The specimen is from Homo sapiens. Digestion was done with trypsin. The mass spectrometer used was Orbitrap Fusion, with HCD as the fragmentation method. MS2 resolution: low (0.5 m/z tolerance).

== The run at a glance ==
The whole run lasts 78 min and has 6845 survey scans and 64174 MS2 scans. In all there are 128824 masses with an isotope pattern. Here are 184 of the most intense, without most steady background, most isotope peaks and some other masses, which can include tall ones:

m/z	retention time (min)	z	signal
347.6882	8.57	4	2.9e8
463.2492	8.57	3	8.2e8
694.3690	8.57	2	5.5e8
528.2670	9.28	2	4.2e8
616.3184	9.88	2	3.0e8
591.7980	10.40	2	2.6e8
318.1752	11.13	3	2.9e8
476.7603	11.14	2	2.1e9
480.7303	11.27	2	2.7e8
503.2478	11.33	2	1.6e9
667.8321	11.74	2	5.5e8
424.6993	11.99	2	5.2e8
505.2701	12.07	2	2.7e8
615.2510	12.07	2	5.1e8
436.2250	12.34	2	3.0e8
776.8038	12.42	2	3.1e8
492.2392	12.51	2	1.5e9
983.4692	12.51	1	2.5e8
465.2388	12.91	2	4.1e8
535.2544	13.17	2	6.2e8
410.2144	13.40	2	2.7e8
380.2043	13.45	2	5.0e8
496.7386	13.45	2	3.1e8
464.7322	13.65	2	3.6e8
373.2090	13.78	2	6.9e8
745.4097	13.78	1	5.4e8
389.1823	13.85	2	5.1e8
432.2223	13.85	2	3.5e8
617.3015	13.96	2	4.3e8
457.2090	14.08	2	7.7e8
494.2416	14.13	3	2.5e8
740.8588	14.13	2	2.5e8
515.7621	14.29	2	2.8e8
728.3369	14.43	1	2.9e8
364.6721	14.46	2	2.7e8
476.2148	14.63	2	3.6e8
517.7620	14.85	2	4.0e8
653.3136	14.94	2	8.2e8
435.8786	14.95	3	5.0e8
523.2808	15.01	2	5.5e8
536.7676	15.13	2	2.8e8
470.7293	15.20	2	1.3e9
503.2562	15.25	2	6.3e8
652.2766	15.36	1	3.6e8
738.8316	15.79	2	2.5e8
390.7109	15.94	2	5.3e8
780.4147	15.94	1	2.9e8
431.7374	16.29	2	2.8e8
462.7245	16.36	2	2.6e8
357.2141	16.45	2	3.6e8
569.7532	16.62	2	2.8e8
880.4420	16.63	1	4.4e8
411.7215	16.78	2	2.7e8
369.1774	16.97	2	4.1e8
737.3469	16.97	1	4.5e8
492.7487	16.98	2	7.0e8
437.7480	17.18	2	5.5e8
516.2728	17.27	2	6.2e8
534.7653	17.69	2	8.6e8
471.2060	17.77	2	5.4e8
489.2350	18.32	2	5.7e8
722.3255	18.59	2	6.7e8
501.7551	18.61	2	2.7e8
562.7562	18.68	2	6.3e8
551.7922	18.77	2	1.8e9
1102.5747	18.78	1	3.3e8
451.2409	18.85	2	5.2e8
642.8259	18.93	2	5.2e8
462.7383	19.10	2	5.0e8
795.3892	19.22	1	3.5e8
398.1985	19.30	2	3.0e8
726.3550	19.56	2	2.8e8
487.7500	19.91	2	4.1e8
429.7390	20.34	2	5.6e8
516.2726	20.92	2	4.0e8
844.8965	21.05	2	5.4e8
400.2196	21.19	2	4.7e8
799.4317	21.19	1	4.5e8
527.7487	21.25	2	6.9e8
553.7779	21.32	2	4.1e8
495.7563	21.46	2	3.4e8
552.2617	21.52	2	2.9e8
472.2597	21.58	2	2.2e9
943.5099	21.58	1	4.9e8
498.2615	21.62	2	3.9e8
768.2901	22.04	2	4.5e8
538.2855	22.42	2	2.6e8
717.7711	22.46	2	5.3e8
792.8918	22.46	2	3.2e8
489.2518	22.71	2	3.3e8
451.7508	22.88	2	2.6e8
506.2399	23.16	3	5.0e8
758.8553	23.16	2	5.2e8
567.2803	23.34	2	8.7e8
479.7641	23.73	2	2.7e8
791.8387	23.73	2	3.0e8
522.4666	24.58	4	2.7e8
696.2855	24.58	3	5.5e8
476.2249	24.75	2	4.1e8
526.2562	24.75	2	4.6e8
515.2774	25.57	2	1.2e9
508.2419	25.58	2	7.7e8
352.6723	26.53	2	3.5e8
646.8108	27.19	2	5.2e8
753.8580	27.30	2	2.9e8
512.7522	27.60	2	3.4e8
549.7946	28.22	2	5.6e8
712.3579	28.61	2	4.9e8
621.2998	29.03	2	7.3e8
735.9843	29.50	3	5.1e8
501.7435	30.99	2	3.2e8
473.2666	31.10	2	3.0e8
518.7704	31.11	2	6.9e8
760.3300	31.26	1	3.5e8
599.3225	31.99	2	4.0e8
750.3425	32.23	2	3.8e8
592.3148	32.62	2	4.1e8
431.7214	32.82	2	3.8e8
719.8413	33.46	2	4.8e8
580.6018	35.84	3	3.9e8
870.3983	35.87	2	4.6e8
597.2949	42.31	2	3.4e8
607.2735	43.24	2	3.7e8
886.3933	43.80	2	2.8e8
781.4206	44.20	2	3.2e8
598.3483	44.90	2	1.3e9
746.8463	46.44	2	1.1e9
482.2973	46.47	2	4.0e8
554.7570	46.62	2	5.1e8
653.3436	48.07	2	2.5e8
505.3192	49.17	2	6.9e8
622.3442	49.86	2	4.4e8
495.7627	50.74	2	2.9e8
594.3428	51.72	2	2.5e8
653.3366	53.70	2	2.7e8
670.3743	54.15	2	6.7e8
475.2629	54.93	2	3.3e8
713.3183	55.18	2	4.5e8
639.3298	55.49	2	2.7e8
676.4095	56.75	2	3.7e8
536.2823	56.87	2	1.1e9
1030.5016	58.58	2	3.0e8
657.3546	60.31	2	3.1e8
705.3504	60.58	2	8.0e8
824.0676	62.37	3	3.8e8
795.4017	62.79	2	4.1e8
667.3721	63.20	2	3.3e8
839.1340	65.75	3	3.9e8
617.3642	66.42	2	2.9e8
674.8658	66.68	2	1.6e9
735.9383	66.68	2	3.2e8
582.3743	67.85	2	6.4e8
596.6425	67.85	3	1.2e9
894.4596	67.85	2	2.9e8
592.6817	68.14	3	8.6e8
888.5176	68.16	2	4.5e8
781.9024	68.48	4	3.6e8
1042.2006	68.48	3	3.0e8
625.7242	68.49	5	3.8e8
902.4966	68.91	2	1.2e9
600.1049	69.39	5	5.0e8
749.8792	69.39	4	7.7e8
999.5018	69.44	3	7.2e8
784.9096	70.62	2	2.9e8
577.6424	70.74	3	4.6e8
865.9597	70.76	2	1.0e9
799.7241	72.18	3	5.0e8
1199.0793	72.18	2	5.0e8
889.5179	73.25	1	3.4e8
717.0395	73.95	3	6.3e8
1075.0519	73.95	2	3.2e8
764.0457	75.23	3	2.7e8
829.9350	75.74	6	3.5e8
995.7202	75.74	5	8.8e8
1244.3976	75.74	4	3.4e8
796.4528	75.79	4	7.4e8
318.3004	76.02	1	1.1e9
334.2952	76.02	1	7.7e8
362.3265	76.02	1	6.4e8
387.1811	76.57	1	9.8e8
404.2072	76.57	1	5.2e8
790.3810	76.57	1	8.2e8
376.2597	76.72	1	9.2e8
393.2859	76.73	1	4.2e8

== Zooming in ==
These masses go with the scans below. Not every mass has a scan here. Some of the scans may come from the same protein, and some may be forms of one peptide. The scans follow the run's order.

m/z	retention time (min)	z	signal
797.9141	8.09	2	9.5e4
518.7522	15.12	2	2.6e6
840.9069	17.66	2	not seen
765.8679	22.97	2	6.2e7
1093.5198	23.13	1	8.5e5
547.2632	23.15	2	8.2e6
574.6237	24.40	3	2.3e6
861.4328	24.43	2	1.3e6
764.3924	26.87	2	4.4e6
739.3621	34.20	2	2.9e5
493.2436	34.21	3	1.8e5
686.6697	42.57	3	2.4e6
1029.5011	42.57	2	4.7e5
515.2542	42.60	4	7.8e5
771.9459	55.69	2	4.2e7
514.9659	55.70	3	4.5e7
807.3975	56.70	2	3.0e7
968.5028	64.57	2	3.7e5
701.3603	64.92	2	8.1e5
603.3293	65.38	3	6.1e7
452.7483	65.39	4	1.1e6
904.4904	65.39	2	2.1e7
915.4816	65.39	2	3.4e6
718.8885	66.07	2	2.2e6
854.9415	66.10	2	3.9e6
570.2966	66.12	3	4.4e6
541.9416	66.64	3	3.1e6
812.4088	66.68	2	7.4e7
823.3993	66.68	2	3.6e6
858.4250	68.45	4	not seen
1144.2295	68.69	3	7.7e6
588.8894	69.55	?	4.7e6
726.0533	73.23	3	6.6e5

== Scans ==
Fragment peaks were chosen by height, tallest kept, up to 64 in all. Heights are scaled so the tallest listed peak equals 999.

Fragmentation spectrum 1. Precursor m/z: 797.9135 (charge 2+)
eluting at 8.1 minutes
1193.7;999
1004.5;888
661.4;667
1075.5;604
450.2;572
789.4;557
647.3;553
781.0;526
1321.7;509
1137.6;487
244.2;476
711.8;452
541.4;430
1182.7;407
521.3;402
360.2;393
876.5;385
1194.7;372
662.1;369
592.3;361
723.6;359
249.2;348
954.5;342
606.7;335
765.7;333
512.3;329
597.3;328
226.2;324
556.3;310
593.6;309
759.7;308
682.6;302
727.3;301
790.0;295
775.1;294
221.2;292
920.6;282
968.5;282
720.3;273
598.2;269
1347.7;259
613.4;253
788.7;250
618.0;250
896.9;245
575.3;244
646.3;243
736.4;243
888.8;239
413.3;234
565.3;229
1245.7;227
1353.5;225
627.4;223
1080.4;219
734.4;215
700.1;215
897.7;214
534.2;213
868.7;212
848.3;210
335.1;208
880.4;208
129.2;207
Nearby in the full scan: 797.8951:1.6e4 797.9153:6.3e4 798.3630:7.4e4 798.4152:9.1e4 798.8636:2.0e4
What it could be: unidentified

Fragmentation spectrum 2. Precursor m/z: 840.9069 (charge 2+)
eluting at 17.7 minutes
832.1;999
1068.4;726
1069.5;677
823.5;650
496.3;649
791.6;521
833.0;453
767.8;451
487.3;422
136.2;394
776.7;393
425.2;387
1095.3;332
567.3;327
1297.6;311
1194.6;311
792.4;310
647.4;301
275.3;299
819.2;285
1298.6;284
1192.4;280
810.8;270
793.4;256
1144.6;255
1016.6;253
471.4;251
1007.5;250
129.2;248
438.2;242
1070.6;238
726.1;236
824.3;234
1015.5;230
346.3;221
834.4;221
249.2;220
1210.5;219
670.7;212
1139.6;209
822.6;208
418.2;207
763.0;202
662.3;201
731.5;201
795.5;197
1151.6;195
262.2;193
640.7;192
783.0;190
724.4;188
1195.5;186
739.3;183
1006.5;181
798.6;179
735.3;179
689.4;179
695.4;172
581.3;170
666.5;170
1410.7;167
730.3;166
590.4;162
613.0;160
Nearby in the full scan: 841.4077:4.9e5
What it could be:
#1 KAALSASEGEEVPQDK and a sodium ion in place of a proton (+21.982 Da), position not fixed by the fragments (fairly high)
Annotation: 129.2 y1-H2O, 262.2 y2, 471.4 b5, 487.3 y4, 767.8 b15^2 or y15-H2O^2, 832.1 prec-H2O^2, 1095.3 b11, 1139.6 y10, 1194.6 b12, 1195.5 b12 iso1, 1210.5 y11, 1297.6 y12, 1298.6 y12 iso1, 1410.7 y13

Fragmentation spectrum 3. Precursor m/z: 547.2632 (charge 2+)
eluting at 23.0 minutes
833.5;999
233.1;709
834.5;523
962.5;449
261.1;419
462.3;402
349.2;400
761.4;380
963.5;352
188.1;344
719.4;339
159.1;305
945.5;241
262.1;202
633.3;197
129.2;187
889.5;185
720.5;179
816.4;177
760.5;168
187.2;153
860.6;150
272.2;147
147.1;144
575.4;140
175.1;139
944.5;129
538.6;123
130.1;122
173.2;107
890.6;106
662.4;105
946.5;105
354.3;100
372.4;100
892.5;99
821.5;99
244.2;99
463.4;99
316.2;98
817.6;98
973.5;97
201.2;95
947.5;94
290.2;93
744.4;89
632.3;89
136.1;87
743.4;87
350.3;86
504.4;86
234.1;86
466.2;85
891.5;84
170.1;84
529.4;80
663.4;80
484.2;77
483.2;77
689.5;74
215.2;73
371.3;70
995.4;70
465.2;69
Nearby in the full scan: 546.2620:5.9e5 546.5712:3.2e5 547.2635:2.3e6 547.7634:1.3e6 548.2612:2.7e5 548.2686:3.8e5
What it could be:
#1 MENGSILSDK (high)
Annotation: 129.2 y1-H2O, 147.1 y1, 233.1 a2, 261.1 b2, 262.1 y2, 349.2 y3, 350.3 y3 iso1, 462.3 y4, 463.4 y4 iso1, 538.6 prec-H2O^2, 575.4 y5, 632.3 b6, 662.4 y6, 719.4 y7, 720.5 y7 iso1, 816.4 y8-NH3, 817.6 y8-NH3 iso1, 833.5 y8, 834.5 y8 iso1, 944.5 y9-H2O, 945.5 y9-NH3, 946.5 y9-NH3 iso1, 962.5 y9, 963.5 y9 iso1

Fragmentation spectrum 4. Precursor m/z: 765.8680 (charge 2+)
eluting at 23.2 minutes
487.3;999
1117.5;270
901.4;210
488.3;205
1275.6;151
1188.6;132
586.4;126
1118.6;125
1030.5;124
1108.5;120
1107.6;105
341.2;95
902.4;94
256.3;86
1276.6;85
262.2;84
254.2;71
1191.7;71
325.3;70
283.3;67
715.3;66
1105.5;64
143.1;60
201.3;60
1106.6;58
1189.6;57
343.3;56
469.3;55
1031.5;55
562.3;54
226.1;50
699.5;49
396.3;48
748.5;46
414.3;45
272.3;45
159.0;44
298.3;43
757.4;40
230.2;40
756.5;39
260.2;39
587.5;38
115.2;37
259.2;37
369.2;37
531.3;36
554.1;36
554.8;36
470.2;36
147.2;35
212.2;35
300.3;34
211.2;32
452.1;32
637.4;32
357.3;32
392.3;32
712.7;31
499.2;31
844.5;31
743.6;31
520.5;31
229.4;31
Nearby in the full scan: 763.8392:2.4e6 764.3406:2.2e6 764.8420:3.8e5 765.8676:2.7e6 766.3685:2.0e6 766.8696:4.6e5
What it could be:
#1 AALSASEGEEVPQDK (high)
Annotation: 115.2 a2, 143.1 b2, 147.2 y1, 256.3 b3, 262.2 y2, 325.3 b4-H2O, 343.3 b4, 396.3 b5-H2O, 414.3 b5, 469.3 y4-H2O, 487.3 y4, 488.3 y4 iso1, 586.4 y5, 587.5 y5 iso1, 715.3 y6, 844.5 y7, 901.4 y8, 902.4 y8 iso1, 1030.5 y9, 1031.5 y9 iso1, 1117.5 y10, 1118.6 y10 iso1, 1188.6 y11, 1189.6 y11 iso1, 1275.6 y12, 1276.6 y12 iso1

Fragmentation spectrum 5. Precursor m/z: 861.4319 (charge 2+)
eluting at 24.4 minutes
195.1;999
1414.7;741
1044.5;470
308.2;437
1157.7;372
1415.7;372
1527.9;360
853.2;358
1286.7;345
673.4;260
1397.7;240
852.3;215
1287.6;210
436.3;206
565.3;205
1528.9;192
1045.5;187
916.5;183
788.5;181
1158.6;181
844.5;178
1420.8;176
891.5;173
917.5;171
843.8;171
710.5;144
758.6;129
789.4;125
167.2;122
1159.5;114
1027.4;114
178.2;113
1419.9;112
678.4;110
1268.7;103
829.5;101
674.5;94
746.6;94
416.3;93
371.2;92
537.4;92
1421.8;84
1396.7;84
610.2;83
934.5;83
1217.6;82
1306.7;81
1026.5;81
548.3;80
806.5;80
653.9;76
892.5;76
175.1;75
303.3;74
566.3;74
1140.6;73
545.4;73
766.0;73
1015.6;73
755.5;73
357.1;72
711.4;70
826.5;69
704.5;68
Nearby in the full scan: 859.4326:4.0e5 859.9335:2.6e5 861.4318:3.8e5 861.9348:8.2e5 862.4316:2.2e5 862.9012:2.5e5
What it could be:
#1 GHIQELQQDQELQR (high)
Annotation: 167.2 a2, 175.1 y1, 195.1 b2, 303.3 y2, 308.2 b3, 416.3 y3, 436.3 b4, 537.4 a5, 545.4 y4, 548.3 b5-NH3, 565.3 b5, 566.3 b5 iso1, 653.9 b11^2, 673.4 y5, 674.5 y5 iso1, 678.4 b6, 710.5 b12^2, 755.5 y12-H2O^2, 788.5 y6, 806.5 b7, 916.5 y7, 934.5 b8, 1026.5 y8-H2O, 1044.5 y8, 1045.5 y8 iso1, 1140.6 y9-NH3, 1157.7 y9, 1158.6 y9 iso1, 1268.7 y10-H2O, 1286.7 y10, 1287.6 y10 iso1, 1306.7 b11, 1396.7 y11-H2O, 1397.7 y11-NH3, 1414.7 y11, 1415.7 y11 iso1, 1419.9 b12, 1527.9 y12, 1528.9 y12 iso1

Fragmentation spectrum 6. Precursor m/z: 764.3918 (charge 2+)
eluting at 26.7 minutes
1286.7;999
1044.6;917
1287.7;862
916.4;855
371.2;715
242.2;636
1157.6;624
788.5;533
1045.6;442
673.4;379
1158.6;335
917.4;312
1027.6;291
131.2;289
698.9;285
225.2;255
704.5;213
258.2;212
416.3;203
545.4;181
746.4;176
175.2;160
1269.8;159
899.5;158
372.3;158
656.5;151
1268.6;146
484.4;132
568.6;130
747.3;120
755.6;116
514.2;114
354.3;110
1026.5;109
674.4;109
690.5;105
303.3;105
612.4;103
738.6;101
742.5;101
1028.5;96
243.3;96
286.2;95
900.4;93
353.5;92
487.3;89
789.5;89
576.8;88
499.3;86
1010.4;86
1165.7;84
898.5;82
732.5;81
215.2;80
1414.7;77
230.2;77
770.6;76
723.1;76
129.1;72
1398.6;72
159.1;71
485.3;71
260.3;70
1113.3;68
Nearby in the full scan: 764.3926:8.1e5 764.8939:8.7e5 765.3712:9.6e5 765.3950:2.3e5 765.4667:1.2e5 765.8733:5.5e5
Compared with scan 5, this peptide measures about 194.08 Da lighter. Shared peaks include scan 5's y4, y5, y6, y7, y8, y9, y10 and y11. Moved by the same mass: scan 5's b4 to 242.2 (b2 here), b5 to 371.2 (b3 here), b6 to 484.4 (b4 here), b7 to 612.4 (b5 here).
What it could be:
#1 IQELQQDQELQR (high)
Annotation: 175.2 y1, 225.2 b2-NH3, 242.2 b2, 286.2 y2-NH3, 303.3 y2, 354.3 b3-NH3, 371.2 b3, 372.3 b3 iso1, 416.3 y3, 484.4 b4, 545.4 y4, 612.4 b5, 673.4 y5, 674.4 y5 iso1, 698.9 y11-H2O^2, 755.6 prec-H2O^2, 788.5 y6, 789.5 y6 iso1, 898.5 y7-H2O, 899.5 y7-NH3, 900.4 y7-NH3 iso1, 916.4 y7, 917.4 y7 iso1, 1026.5 y8-H2O, 1027.6 y8-NH3, 1028.5 y8-NH3 iso1, 1044.6 y8, 1045.6 y8 iso1, 1157.6 y9, 1158.6 y9 iso1, 1268.6 y10-H2O, 1286.7 y10, 1287.7 y10 iso1, 1414.7 y11

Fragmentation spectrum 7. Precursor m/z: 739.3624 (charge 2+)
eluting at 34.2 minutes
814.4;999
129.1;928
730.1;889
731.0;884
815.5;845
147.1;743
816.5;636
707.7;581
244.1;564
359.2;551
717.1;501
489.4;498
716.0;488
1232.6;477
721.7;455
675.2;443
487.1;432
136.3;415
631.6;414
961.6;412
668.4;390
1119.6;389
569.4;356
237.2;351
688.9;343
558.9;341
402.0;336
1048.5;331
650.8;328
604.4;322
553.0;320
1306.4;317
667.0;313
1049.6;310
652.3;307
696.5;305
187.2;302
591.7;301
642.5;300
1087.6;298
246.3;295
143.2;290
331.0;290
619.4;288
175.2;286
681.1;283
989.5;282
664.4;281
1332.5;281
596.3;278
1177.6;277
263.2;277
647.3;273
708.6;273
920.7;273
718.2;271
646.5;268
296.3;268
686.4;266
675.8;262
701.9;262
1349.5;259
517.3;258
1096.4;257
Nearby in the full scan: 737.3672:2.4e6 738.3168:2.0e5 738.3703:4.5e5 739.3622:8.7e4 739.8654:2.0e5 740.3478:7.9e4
What it could be:
#1 KDDGTFPLDNEVK (high)
Annotation: 129.1 y1-H2O, 147.1 y1, 244.1 b2, 246.3 y2, 331.0 a3, 359.2 b3, 489.4 y4, 517.3 b5, 604.4 y5, 647.3 b6-NH3, 664.4 b6, 675.8 y12^2, 730.1 prec-H2O^2, 814.4 y7, 961.6 y8, 989.5 b9, 1119.6 y10, 1232.6 b11, 1349.5 y12

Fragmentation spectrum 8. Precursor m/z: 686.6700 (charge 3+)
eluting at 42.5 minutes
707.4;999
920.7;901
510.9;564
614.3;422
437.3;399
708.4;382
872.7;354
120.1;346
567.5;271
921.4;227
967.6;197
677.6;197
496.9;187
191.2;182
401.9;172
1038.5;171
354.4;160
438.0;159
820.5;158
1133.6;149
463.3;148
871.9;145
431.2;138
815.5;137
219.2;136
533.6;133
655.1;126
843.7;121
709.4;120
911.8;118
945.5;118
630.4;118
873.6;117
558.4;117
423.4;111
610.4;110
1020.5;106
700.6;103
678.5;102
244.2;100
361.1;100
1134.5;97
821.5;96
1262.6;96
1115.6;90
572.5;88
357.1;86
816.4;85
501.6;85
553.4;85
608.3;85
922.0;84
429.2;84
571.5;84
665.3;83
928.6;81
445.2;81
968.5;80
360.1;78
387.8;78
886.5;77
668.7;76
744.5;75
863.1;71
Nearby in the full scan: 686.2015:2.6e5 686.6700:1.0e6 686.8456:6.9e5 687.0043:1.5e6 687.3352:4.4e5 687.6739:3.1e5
What it could be:
#1 FAPGSAQHSHAFLPFSGGSR (high)
Annotation: 120.1 imm. F, 191.2 a2, 219.2 b2, 244.2 y2-H2O, 354.4 y7^2, 445.2 y5-H2O, 463.3 y5, 510.9 b10^2, 610.4 y6, 614.3 y18^3, 700.6 y13^2, 707.4 y7, 708.4 y7 iso1, 820.5 y8, 821.5 y8 iso1, 843.7 y16^2, 863.1 y17-H2O^2, 871.9 y17^2, 920.7 y18^2, 967.6 y9, 968.5 y9 iso1, 1020.5 b10, 1038.5 y10, 1262.6 y12

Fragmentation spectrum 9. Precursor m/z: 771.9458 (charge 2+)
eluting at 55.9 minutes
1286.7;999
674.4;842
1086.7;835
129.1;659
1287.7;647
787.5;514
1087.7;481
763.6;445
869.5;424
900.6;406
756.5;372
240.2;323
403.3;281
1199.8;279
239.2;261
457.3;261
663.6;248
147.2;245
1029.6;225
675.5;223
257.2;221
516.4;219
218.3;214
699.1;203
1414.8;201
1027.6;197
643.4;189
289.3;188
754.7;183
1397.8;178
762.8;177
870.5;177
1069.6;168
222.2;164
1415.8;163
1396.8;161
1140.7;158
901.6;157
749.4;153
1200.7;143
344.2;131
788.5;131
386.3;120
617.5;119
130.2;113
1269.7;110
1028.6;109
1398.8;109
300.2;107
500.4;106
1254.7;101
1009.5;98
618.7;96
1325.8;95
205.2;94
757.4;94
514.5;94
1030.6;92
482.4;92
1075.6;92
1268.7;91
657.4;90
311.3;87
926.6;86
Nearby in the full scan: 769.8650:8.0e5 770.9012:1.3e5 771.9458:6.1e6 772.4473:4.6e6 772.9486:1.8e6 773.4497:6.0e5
What it could be:
#1 KQSLGELIGTLNAAK (high)
Annotation: 129.1 y1-H2O, 147.2 y1, 218.3 y2, 239.2 b2-H2O, 240.2 b2-NH3, 257.2 b2, 289.3 y3, 344.2 b3, 386.3 y4-NH3, 403.3 y4, 457.3 b4, 514.5 b5 or b10^2, 516.4 y5, 617.5 y6, 643.4 b6, 657.4 y7-NH3, 663.6 b13^2, 674.4 y7, 675.5 y7 iso1, 699.1 b14^2 or y14-H2O^2, 756.5 b7, 757.4 b7 iso1, 762.8 prec-H2O^2, 787.5 y8, 788.5 y8 iso1, 869.5 b8, 870.5 b8 iso1, 900.6 y9, 901.6 y9 iso1, 926.6 b9, 1009.5 b10-H2O, 1027.6 b10, 1028.6 b10 iso1, 1029.6 y10, 1030.6 y10 iso1, 1069.6 y11-NH3, 1086.7 y11, 1087.7 y11 iso1, 1140.7 b11, 1199.8 y12, 1200.7 y12 iso1, 1254.7 b12, 1268.7 y13-H2O, 1269.7 y13-NH3, 1286.7 y13, 1287.7 y13 iso1, 1325.8 b13, 1396.8 b14, 1397.8 y14-NH3, 1398.8 y14-NH3 iso1, 1414.8 y14, 1415.8 y14 iso1

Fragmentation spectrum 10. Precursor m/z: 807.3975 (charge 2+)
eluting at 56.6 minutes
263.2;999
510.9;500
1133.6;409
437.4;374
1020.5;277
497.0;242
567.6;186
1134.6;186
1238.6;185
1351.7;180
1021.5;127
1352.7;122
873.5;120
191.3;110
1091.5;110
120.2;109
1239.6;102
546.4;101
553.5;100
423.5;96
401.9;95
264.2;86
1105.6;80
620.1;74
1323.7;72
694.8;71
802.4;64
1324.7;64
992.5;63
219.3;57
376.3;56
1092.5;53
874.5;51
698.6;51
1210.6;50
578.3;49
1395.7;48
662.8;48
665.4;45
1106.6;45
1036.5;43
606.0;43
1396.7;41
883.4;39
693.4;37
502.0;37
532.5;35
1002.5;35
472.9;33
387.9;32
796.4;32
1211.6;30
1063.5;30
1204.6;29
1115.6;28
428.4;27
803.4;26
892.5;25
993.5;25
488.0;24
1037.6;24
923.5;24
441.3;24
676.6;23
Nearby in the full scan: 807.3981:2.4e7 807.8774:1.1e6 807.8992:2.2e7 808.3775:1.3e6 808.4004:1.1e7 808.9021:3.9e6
Relative to scan 8, the neutral mass is about 444.21 Da lighter. The peaks in common include scan 8's b2, b10 and b10^2. Moved by the same mass, divided by the ion's charge: scan 8's y7 to 263.2 (y2 here), y8 to 376.3 (y3 here), y18^2 to 698.6 (y13^2 here).
What it could be:
#1 FAPGSAQHSHAFLPF (high)
Annotation: 219.3 b2, 263.2 y2, 376.3 y3, 510.9 b10^2, 546.4 b11^2, 698.6 y13^2, 796.4 b8, 883.4 b9, 992.5 a10, 1002.5 b10-H2O, 1020.5 b10, 1021.5 b10 iso1, 1063.5 a11, 1091.5 b11, 1092.5 b11 iso1, 1210.6 a12, 1238.6 b12, 1239.6 b12 iso1, 1323.7 a13, 1351.7 b13, 1352.7 b13 iso1, 1395.7 y13, 1396.7 y13 iso1

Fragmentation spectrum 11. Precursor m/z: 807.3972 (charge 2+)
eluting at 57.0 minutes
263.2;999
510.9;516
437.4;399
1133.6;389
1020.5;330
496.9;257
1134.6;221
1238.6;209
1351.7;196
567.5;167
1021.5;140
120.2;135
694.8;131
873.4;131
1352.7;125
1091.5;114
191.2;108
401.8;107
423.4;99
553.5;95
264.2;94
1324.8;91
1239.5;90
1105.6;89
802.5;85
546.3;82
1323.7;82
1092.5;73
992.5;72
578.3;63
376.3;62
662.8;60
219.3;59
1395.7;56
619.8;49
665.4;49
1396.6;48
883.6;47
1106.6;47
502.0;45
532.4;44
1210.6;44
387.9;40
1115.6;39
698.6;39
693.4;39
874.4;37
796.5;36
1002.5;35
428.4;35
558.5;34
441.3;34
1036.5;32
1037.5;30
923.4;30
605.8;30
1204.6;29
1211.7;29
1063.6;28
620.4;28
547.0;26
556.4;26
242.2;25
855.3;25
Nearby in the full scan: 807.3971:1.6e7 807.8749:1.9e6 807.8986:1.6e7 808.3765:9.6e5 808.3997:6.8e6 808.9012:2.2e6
Same precursor as scan 10 and at about the same time. Shared peaks include that scan's b11, b11^2, b12, b13, y2, y3, y13 and y13^2.
What it could be:
#1 FAPGSAQHSHAFLPF (high)
Annotation: 191.2 a2, 263.2 y2, 376.3 y3, 510.9 b10^2, 546.3 b11^2, 619.8 b12^2, 698.6 y13^2, 796.5 b8, 855.3 a9, 883.6 b9, 992.5 a10, 1002.5 b10-H2O, 1020.5 b10, 1021.5 b10 iso1, 1063.6 a11, 1091.5 b11, 1092.5 b11 iso1, 1210.6 a12, 1238.6 b12, 1239.5 b12 iso1, 1323.7 a13, 1351.7 b13, 1352.7 b13 iso1, 1395.7 y13, 1396.6 y13 iso1

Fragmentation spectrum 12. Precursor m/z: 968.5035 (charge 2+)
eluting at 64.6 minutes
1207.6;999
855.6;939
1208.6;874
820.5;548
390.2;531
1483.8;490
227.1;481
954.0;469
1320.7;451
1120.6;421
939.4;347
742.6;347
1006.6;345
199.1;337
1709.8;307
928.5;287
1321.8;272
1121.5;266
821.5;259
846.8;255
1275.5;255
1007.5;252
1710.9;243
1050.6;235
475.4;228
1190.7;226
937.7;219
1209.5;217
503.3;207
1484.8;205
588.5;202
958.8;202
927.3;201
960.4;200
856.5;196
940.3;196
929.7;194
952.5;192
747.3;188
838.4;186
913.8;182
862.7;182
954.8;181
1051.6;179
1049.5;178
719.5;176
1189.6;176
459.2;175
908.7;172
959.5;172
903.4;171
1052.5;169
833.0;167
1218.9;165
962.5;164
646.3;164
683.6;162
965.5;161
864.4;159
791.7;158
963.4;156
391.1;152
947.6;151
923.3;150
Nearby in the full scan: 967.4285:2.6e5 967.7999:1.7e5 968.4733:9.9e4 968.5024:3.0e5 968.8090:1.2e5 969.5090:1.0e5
What it could be:
#1 ILPEYLSNWTMEK[+57.0215]VR (medium)
Annotation: 199.1 a2, 227.1 b2, 459.2 y3, 588.5 y4 or a5, 719.5 y5, 742.6 y11^2, 820.5 y6, 821.5 y6 iso1, 855.6 y13^2, 959.5 prec-H2O^2, 1006.6 y7, 1007.5 y7 iso1, 1120.6 y8, 1121.5 y8 iso1, 1189.6 a10 or y9-H2O, 1207.6 y9, 1208.6 y9 iso1, 1320.7 y10, 1321.8 y10 iso1, 1483.8 y11, 1484.8 y11 iso1, 1709.8 y13, 1710.9 y13 iso1

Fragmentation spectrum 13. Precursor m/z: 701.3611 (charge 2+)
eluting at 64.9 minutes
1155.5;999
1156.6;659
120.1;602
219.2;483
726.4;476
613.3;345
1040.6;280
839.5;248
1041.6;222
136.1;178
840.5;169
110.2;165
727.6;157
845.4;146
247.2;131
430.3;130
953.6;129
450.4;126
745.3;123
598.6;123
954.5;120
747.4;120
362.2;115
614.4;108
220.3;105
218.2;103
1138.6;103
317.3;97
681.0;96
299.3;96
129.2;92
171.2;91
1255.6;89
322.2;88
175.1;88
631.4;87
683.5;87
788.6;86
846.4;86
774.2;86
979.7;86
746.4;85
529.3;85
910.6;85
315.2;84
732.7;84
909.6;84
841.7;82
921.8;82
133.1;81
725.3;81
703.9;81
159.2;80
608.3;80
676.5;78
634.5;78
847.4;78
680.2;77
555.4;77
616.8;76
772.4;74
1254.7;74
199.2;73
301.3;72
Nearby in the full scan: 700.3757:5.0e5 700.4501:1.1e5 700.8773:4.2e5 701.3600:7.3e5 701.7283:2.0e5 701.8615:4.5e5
What it could be:
#1 FVDSNLLYQFR (high)
Annotation: 136.1 imm. Y, 175.1 y1, 219.2 a2, 247.2 b2, 322.2 y2, 362.2 b3, 450.4 y3, 613.3 y4, 614.4 y4 iso1, 676.5 b6, 726.4 y5, 727.6 y5 iso1, 772.4 b7-NH3, 839.5 y6, 840.5 y6 iso1, 953.6 y7, 1040.6 y8, 1041.6 y8 iso1, 1138.6 y9-NH3, 1155.5 y9, 1156.6 y9 iso1, 1254.7 y10

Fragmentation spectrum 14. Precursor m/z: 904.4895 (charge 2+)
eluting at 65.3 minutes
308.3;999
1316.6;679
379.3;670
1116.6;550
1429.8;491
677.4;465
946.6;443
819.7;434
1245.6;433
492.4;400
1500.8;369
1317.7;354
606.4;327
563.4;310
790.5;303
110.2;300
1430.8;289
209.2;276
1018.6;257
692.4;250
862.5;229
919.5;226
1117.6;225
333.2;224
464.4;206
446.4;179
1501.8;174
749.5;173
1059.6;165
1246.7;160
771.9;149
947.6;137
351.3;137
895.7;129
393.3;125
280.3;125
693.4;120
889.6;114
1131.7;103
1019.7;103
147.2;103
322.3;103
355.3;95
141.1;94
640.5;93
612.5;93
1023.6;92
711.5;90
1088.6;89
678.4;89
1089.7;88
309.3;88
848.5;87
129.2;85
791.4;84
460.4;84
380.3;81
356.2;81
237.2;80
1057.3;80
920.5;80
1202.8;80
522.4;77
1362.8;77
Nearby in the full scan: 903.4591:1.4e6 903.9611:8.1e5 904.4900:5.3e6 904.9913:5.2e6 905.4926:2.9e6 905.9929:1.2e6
What it could be:
#1 VAHALAEGLGVIAC[+57.0215]IGEK (high)
Annotation: 110.2 imm. H, 129.2 y1-H2O, 147.2 y1, 280.3 a3, 308.3 b3, 333.2 y3, 351.3 a4, 379.3 b4, 380.3 b4 iso1, 446.4 y4, 460.4 b10^2, 464.4 a5, 492.4 b5, 563.4 b6, 606.4 y5, 677.4 y6, 678.4 y6 iso1, 692.4 b7, 693.4 b7 iso1, 749.5 b8, 790.5 y7, 791.4 y7 iso1, 819.7 y16^2, 862.5 b9, 889.6 y8, 895.7 prec-H2O^2, 919.5 b10, 920.5 b10 iso1, 946.6 y9, 947.6 y9 iso1, 1018.6 b11, 1019.7 b11 iso1, 1059.6 y10, 1116.6 y11, 1117.6 y11 iso1, 1131.7 b12, 1202.8 b13, 1245.6 y12, 1246.7 y12 iso1, 1316.6 y13, 1317.7 y13 iso1, 1362.8 b14, 1429.8 y14, 1430.8 y14 iso1, 1500.8 y15, 1501.8 y15 iso1

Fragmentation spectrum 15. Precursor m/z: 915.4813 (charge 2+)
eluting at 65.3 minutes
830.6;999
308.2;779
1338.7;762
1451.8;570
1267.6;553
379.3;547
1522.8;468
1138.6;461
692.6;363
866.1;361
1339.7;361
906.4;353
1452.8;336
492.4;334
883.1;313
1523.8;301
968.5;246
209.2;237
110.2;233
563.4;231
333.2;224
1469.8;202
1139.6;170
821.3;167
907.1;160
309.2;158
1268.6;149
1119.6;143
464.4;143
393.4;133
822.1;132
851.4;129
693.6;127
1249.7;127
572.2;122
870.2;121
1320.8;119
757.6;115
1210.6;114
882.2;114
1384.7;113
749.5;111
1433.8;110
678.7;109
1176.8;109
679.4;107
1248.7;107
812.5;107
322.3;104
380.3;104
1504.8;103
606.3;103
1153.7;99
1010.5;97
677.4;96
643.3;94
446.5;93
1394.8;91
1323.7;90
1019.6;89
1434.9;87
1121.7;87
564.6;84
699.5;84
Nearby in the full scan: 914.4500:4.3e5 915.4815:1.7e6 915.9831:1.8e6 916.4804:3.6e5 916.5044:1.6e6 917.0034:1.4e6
What it could be: not identified

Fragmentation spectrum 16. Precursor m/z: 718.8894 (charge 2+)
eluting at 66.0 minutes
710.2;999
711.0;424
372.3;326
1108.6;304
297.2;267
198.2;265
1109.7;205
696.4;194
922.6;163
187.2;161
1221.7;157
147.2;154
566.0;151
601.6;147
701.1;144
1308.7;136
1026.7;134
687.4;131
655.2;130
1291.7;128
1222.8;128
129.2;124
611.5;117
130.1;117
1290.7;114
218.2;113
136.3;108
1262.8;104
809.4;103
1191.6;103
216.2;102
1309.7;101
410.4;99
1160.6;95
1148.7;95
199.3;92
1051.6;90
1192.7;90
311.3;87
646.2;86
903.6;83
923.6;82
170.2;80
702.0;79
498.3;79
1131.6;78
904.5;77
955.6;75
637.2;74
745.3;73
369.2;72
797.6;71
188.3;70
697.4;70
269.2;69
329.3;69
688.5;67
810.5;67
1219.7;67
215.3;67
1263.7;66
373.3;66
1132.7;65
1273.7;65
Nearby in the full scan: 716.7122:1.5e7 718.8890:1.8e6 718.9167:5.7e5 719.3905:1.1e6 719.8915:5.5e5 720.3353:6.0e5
What it could be: no reliable match

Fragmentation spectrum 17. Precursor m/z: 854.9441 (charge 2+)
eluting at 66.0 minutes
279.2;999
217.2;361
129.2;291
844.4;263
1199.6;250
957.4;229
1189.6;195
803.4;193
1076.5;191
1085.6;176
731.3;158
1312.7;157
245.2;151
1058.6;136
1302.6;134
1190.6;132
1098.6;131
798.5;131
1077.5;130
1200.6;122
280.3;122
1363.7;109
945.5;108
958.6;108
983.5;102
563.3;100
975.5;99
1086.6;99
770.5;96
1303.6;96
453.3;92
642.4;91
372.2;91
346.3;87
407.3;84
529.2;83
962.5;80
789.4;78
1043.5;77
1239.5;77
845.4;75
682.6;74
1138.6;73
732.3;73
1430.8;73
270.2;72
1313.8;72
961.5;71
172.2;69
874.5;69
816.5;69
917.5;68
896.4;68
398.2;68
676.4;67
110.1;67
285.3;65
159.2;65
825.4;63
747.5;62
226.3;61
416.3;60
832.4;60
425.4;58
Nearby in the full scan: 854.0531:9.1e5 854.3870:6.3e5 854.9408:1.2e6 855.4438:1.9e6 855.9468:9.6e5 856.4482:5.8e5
What it could be:
#1 MLTPAFHYDILKPY (high)
Annotation: 110.1 imm. H, 217.2 a2, 245.2 b2, 279.2 y2, 346.3 b3, 407.3 y3, 425.4 b4-H2O, 682.6 y11^2, 770.5 a7, 789.4 y13^2, 798.5 b7, 961.5 b8, 1058.6 b9-H2O, 1076.5 b9, 1077.5 b9 iso1, 1189.6 b10, 1190.6 b10 iso1, 1302.6 b11, 1303.6 b11 iso1, 1363.7 y11, 1430.8 b12

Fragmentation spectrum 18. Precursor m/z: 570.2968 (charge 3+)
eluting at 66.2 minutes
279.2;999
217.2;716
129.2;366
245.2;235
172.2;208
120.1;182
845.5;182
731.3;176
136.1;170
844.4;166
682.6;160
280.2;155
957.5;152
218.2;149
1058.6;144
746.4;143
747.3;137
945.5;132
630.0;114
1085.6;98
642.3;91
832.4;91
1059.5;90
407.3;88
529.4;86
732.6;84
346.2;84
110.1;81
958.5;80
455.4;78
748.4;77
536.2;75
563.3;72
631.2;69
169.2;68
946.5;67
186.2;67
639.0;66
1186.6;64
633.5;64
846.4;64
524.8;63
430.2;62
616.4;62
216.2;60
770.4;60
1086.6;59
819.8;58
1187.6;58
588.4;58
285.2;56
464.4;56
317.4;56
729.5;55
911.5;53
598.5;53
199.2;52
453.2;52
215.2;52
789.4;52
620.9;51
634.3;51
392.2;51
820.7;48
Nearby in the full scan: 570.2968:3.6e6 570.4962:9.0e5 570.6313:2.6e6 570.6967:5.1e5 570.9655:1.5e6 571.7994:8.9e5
The same neutral mass as scan 17, in a different charge state and at about the same time. Recurring here: scan 17's b2, b3, y2, y3, y11^2 and y13^2.
What it could be:
#1 MLTPAFHYDILKPY (high)
Annotation: 110.1 imm. H, 120.1 imm. F, 136.1 imm. Y, 217.2 a2, 245.2 b2, 279.2 y2, 317.4 y5^2, 346.2 b3, 407.3 y3, 524.8 y8^2, 598.5 y9^2, 616.4 y5-NH3, 633.5 y5, 682.6 y11^2, 731.3 y6-NH3, 789.4 y13^2, 911.5 y7, 1058.6 b9-H2O, 1059.5 b9-H2O iso1

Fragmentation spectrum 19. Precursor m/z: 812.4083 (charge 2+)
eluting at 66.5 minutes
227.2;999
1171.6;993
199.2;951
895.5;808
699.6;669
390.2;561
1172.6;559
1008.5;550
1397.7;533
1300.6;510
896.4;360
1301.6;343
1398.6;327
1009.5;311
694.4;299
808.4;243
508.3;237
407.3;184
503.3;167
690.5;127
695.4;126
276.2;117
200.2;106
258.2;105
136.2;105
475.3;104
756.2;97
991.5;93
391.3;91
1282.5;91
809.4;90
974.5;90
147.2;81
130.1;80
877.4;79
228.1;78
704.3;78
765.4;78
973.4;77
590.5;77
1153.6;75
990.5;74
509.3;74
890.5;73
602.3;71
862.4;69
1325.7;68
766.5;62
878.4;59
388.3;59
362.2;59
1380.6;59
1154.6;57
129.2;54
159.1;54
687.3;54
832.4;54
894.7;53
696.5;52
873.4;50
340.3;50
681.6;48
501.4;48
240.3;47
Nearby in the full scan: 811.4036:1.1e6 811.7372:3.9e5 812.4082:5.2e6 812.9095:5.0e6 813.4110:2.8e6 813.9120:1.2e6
What it could be:
#1 ILPEYLSNWTMEK (high)
Annotation: 129.2 y1-H2O, 130.1 y1-NH3, 136.2 imm. Y, 147.2 y1, 159.1 imm. W, 199.2 a2, 227.2 b2, 258.2 y2-H2O, 276.2 y2, 390.2 y3-NH3, 391.3 y3-NH3 iso1, 407.3 y3, 508.3 y4, 509.3 y4 iso1, 690.5 y11-H2O^2, 694.4 y5, 695.4 y5 iso1, 699.6 y11^2, 756.2 y12^2, 808.4 y6, 809.4 y6 iso1, 877.4 y7-H2O, 895.5 y7, 896.4 y7 iso1, 990.5 y8-H2O, 991.5 y8-NH3, 1008.5 y8, 1009.5 y8 iso1, 1153.6 y9-H2O, 1171.6 y9, 1172.6 y9 iso1, 1282.5 y10-H2O, 1300.6 y10, 1301.6 y10 iso1, 1380.6 y11-NH3, 1397.7 y11, 1398.6 y11 iso1

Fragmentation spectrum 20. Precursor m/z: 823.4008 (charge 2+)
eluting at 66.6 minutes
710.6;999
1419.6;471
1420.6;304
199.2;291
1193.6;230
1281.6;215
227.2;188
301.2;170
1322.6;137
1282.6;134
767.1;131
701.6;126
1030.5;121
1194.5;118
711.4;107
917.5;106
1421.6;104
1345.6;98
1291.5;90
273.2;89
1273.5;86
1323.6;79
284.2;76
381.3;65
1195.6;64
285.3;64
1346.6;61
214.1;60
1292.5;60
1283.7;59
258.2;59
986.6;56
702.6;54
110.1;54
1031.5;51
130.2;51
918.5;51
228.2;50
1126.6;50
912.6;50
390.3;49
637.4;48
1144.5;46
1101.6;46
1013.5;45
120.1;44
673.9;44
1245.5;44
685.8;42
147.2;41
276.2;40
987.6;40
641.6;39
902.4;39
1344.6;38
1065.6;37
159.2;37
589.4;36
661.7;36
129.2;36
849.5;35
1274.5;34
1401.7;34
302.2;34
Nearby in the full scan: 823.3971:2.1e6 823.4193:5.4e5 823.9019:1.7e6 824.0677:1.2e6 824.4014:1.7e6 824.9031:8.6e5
Against scan 19, the neutral mass is about 21.98 Da heavier. The peaks in common include that scan's b2 and y1. Shifted by that mass: scan 19's y7 to 917.5, y8 to 1030.5, y9 to 1193.6, y10 to 1322.6, y11 to 1419.6.
What it could be:
#1 ILPEYLSNWTMEK plus a sodium ion in place of a proton (+21.982 Da), site not determined (fairly high)
Annotation: 129.2 y1-H2O, 130.2 y1-NH3, 147.2 y1, 159.2 imm. W, 199.2 a2, 227.2 b2, 661.7 y10^2, 701.6 y11-H2O^2 or a6, 710.6 y11^2, 767.1 y12^2, 912.6 b8-H2O, 917.5 y7, 918.5 y7 iso1, 1013.5 y8-NH3, 1030.5 y8, 1031.5 y8 iso1, 1193.6 y9, 1194.5 y9 iso1, 1322.6 y10, 1323.6 y10 iso1, 1401.7 y11-H2O, 1419.6 y11, 1420.6 y11 iso1

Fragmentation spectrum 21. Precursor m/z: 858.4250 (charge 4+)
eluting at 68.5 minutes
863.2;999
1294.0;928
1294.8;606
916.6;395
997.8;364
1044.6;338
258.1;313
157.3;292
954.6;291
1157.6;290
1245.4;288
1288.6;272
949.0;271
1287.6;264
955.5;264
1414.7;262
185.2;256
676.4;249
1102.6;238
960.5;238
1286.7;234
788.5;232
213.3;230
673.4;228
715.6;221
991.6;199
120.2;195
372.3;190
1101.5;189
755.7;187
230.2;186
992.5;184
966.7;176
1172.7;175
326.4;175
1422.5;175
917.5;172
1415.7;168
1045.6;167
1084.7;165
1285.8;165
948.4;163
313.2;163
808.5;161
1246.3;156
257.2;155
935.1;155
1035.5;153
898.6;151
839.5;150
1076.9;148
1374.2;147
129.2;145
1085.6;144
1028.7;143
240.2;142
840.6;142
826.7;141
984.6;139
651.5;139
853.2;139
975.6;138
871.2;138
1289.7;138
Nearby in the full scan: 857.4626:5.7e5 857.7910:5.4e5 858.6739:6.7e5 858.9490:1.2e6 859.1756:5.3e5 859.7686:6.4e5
Relative to scan 5, this peptide measures about 1708.82 Da heavier. The peaks in common include that scan's y5, y6, y7, y8, y9, y10 and y11.
What it could be:
#1 ALQQFPC[+57.0215]PPSHWLFGHIQELQQDQELQR (high)
Annotation: 120.2 imm. F, 185.2 b2, 313.2 b3, 673.4 y5, 788.5 y6, 863.2 y21^3, 916.6 y7, 917.5 y7 iso1, 935.1 y15^2, 991.6 y16^2, 997.8 y24^3, 1044.6 y8, 1045.6 y8 iso1, 1084.7 y17^2, 1157.6 y9, 1245.4 y20^2, 1286.7 y10, 1294.0 y21^2, 1414.7 y11, 1415.7 y11 iso1, 1422.5 y23^2

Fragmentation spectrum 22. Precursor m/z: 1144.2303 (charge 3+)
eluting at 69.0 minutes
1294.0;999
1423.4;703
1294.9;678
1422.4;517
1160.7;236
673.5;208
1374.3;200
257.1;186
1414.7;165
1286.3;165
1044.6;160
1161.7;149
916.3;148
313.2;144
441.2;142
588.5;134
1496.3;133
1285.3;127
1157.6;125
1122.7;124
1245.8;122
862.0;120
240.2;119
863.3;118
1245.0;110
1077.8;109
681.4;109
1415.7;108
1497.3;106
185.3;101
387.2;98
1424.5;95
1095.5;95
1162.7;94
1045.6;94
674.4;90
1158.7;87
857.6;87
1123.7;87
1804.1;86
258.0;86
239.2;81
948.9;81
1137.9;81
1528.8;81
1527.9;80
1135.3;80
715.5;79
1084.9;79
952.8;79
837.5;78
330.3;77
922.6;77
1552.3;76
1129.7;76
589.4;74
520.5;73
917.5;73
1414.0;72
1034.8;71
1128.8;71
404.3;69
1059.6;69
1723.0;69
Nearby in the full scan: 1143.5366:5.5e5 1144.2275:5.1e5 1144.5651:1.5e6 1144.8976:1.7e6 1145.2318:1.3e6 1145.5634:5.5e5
The same neutral mass as scan 21, at another charge. Shared peaks include scan 21's y5, y8, y9, y11, y17^2, y20^2, y21^2 and y23^2.
What it could be:
#1 ALQQFPC[+57.0215]PPSHWLFGHIQELQQDQELQR (high)
Annotation: 185.3 b2, 313.2 b3, 441.2 b4, 520.5 b9^2, 588.5 b5, 673.5 y5, 674.4 y5 iso1, 916.3 y7 or y22^3, 948.9 y23^3, 952.8 b16^2, 1044.6 y8, 1045.6 y8 iso1, 1084.9 y17^2, 1128.8 b19-H2O^2, 1137.9 b19^2, 1157.6 y9, 1158.7 y9 iso1, 1245.0 y20^2, 1294.0 y21^2, 1414.7 y11, 1415.7 y11 iso1, 1422.4 y23^2, 1527.9 y12, 1528.8 y12 iso1

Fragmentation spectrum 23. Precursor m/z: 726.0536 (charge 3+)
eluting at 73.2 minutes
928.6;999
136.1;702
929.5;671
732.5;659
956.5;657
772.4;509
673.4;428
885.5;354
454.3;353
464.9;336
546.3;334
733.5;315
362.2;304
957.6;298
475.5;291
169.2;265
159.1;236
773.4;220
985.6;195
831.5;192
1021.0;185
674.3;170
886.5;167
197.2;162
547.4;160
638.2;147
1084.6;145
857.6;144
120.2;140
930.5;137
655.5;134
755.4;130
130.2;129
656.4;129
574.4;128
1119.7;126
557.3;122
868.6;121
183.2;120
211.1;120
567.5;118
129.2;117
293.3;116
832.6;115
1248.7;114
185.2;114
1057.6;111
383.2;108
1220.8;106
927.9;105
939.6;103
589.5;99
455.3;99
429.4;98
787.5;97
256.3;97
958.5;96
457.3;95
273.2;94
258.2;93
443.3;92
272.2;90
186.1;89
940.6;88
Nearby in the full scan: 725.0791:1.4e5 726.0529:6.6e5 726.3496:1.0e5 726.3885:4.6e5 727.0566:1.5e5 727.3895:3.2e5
What it could be:
#1 DWSK[+57.0215]VVLAYEPVWAIGTGK (medium)
Annotation: 136.1 imm. Y, 159.1 imm. W, 362.2 y4, 443.3 b7^2, 457.3 y5-H2O, 464.9 y9^2, 546.3 y6, 547.4 y6 iso1, 557.3 b4-NH3, 574.4 b4, 673.4 b5 or b11^2, 732.5 y7, 733.5 y7 iso1, 755.4 b6-NH3, 772.4 b6, 773.4 b6 iso1, 831.5 y8, 832.6 y8 iso1, 857.6 a7, 885.5 b7, 886.5 b7 iso1, 928.6 y9, 929.5 y9 iso1, 939.6 b8-NH3, 956.5 b8, 957.6 b8 iso1, 1057.6 y10, 1119.7 b9, 1220.8 y11, 1248.7 b10

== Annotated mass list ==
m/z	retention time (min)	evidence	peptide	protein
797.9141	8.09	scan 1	not assigned	-
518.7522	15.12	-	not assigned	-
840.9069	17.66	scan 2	KAALSASEGEEVPQDK plus a sodium ion in place of a proton (+21.982 Da), site not determined	AIFM1
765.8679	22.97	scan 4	AALSASEGEEVPQDK	AIFM1
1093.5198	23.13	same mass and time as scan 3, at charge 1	MENGSILSDK	CYP4A11 (or a close relative)
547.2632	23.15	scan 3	MENGSILSDK	CYP4A11 (or a close relative)
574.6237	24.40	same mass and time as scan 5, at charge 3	GHIQELQQDQELQR	CYP4A11
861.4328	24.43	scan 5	GHIQELQQDQELQR	CYP4A11
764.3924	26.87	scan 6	IQELQQDQELQR	CYP4A11
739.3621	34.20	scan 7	KDDGTFPLDNEVK	DEPTOR
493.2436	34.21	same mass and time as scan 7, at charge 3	KDDGTFPLDNEVK	DEPTOR
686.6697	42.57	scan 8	FAPGSAQHSHAFLPFSGGSR	CYP4A11 (or a close relative)
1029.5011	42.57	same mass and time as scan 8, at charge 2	FAPGSAQHSHAFLPFSGGSR	CYP4A11 (or a close relative)
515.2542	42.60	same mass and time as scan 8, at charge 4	FAPGSAQHSHAFLPFSGGSR	CYP4A11 (or a close relative)
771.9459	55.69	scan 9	KQSLGELIGTLNAAK	TPI1
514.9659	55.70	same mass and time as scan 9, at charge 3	KQSLGELIGTLNAAK	TPI1
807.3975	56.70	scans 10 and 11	FAPGSAQHSHAFLPF	CYP4A11 (or a close relative)
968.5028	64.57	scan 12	ILPEYLSNWTMEK[+57.0215]VR (uncertain)	AIFM1, if the peptide is right
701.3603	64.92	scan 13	FVDSNLLYQFR	DEPTOR
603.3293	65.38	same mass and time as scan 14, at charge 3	VAHALAEGLGVIAC[+57.0215]IGEK	TPI1
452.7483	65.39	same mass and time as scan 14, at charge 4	VAHALAEGLGVIAC[+57.0215]IGEK	TPI1
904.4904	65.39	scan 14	VAHALAEGLGVIAC[+57.0215]IGEK	TPI1
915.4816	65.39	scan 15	not assigned	-
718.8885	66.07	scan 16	not assigned	-
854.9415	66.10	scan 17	MLTPAFHYDILKPY	CYP4A11
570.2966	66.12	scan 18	MLTPAFHYDILKPY	CYP4A11
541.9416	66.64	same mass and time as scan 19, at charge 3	ILPEYLSNWTMEK	AIFM1
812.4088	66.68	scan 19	ILPEYLSNWTMEK	AIFM1
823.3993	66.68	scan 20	ILPEYLSNWTMEK with a sodium ion in place of a proton (+21.982 Da); the site is not settled	AIFM1
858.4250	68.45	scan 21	ALQQFPC[+57.0215]PPSHWLFGHIQELQQDQELQR	CYP4A11
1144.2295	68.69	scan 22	ALQQFPC[+57.0215]PPSHWLFGHIQELQQDQELQR	CYP4A11
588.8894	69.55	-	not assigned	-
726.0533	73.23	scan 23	DWSK[+57.0215]VVLAYEPVWAIGTGK (uncertain)	TPI1, if the peptide is right

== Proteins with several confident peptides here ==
- Scans 2, 4, 19 and 20: 3 peptides of Apoptosis-inducing factor 1, mitochondrial (AIFM1, O95831). These scans cover residues 112-127 and 343-355 of its 613 residues. Scan 12 may belong here too.
- Scans 3, 5, 6, 8, 10, 11, 17, 18, 21 and 22: 7 peptides of Cytochrome P450 4A11 (CYP4A11, Q02928). These scans cover residues 47-74, 145-158, 300-309 and 436-455 of its 519 residues. 3 of the peptides could also come from a close relative.
- Scans 7 and 13: 2 peptides of DEP domain-containing mTOR-interacting protein (DEPTOR, Q8TB45). These scans cover residues 119-131 and 208-218 of its 409 residues.
- Scans 9 and 14: 2 peptides of Triosephosphate isomerase (TPI1, P60174). These scans cover residues 19-33 and 114-131 of its 249 residues. Scan 23 may belong here too.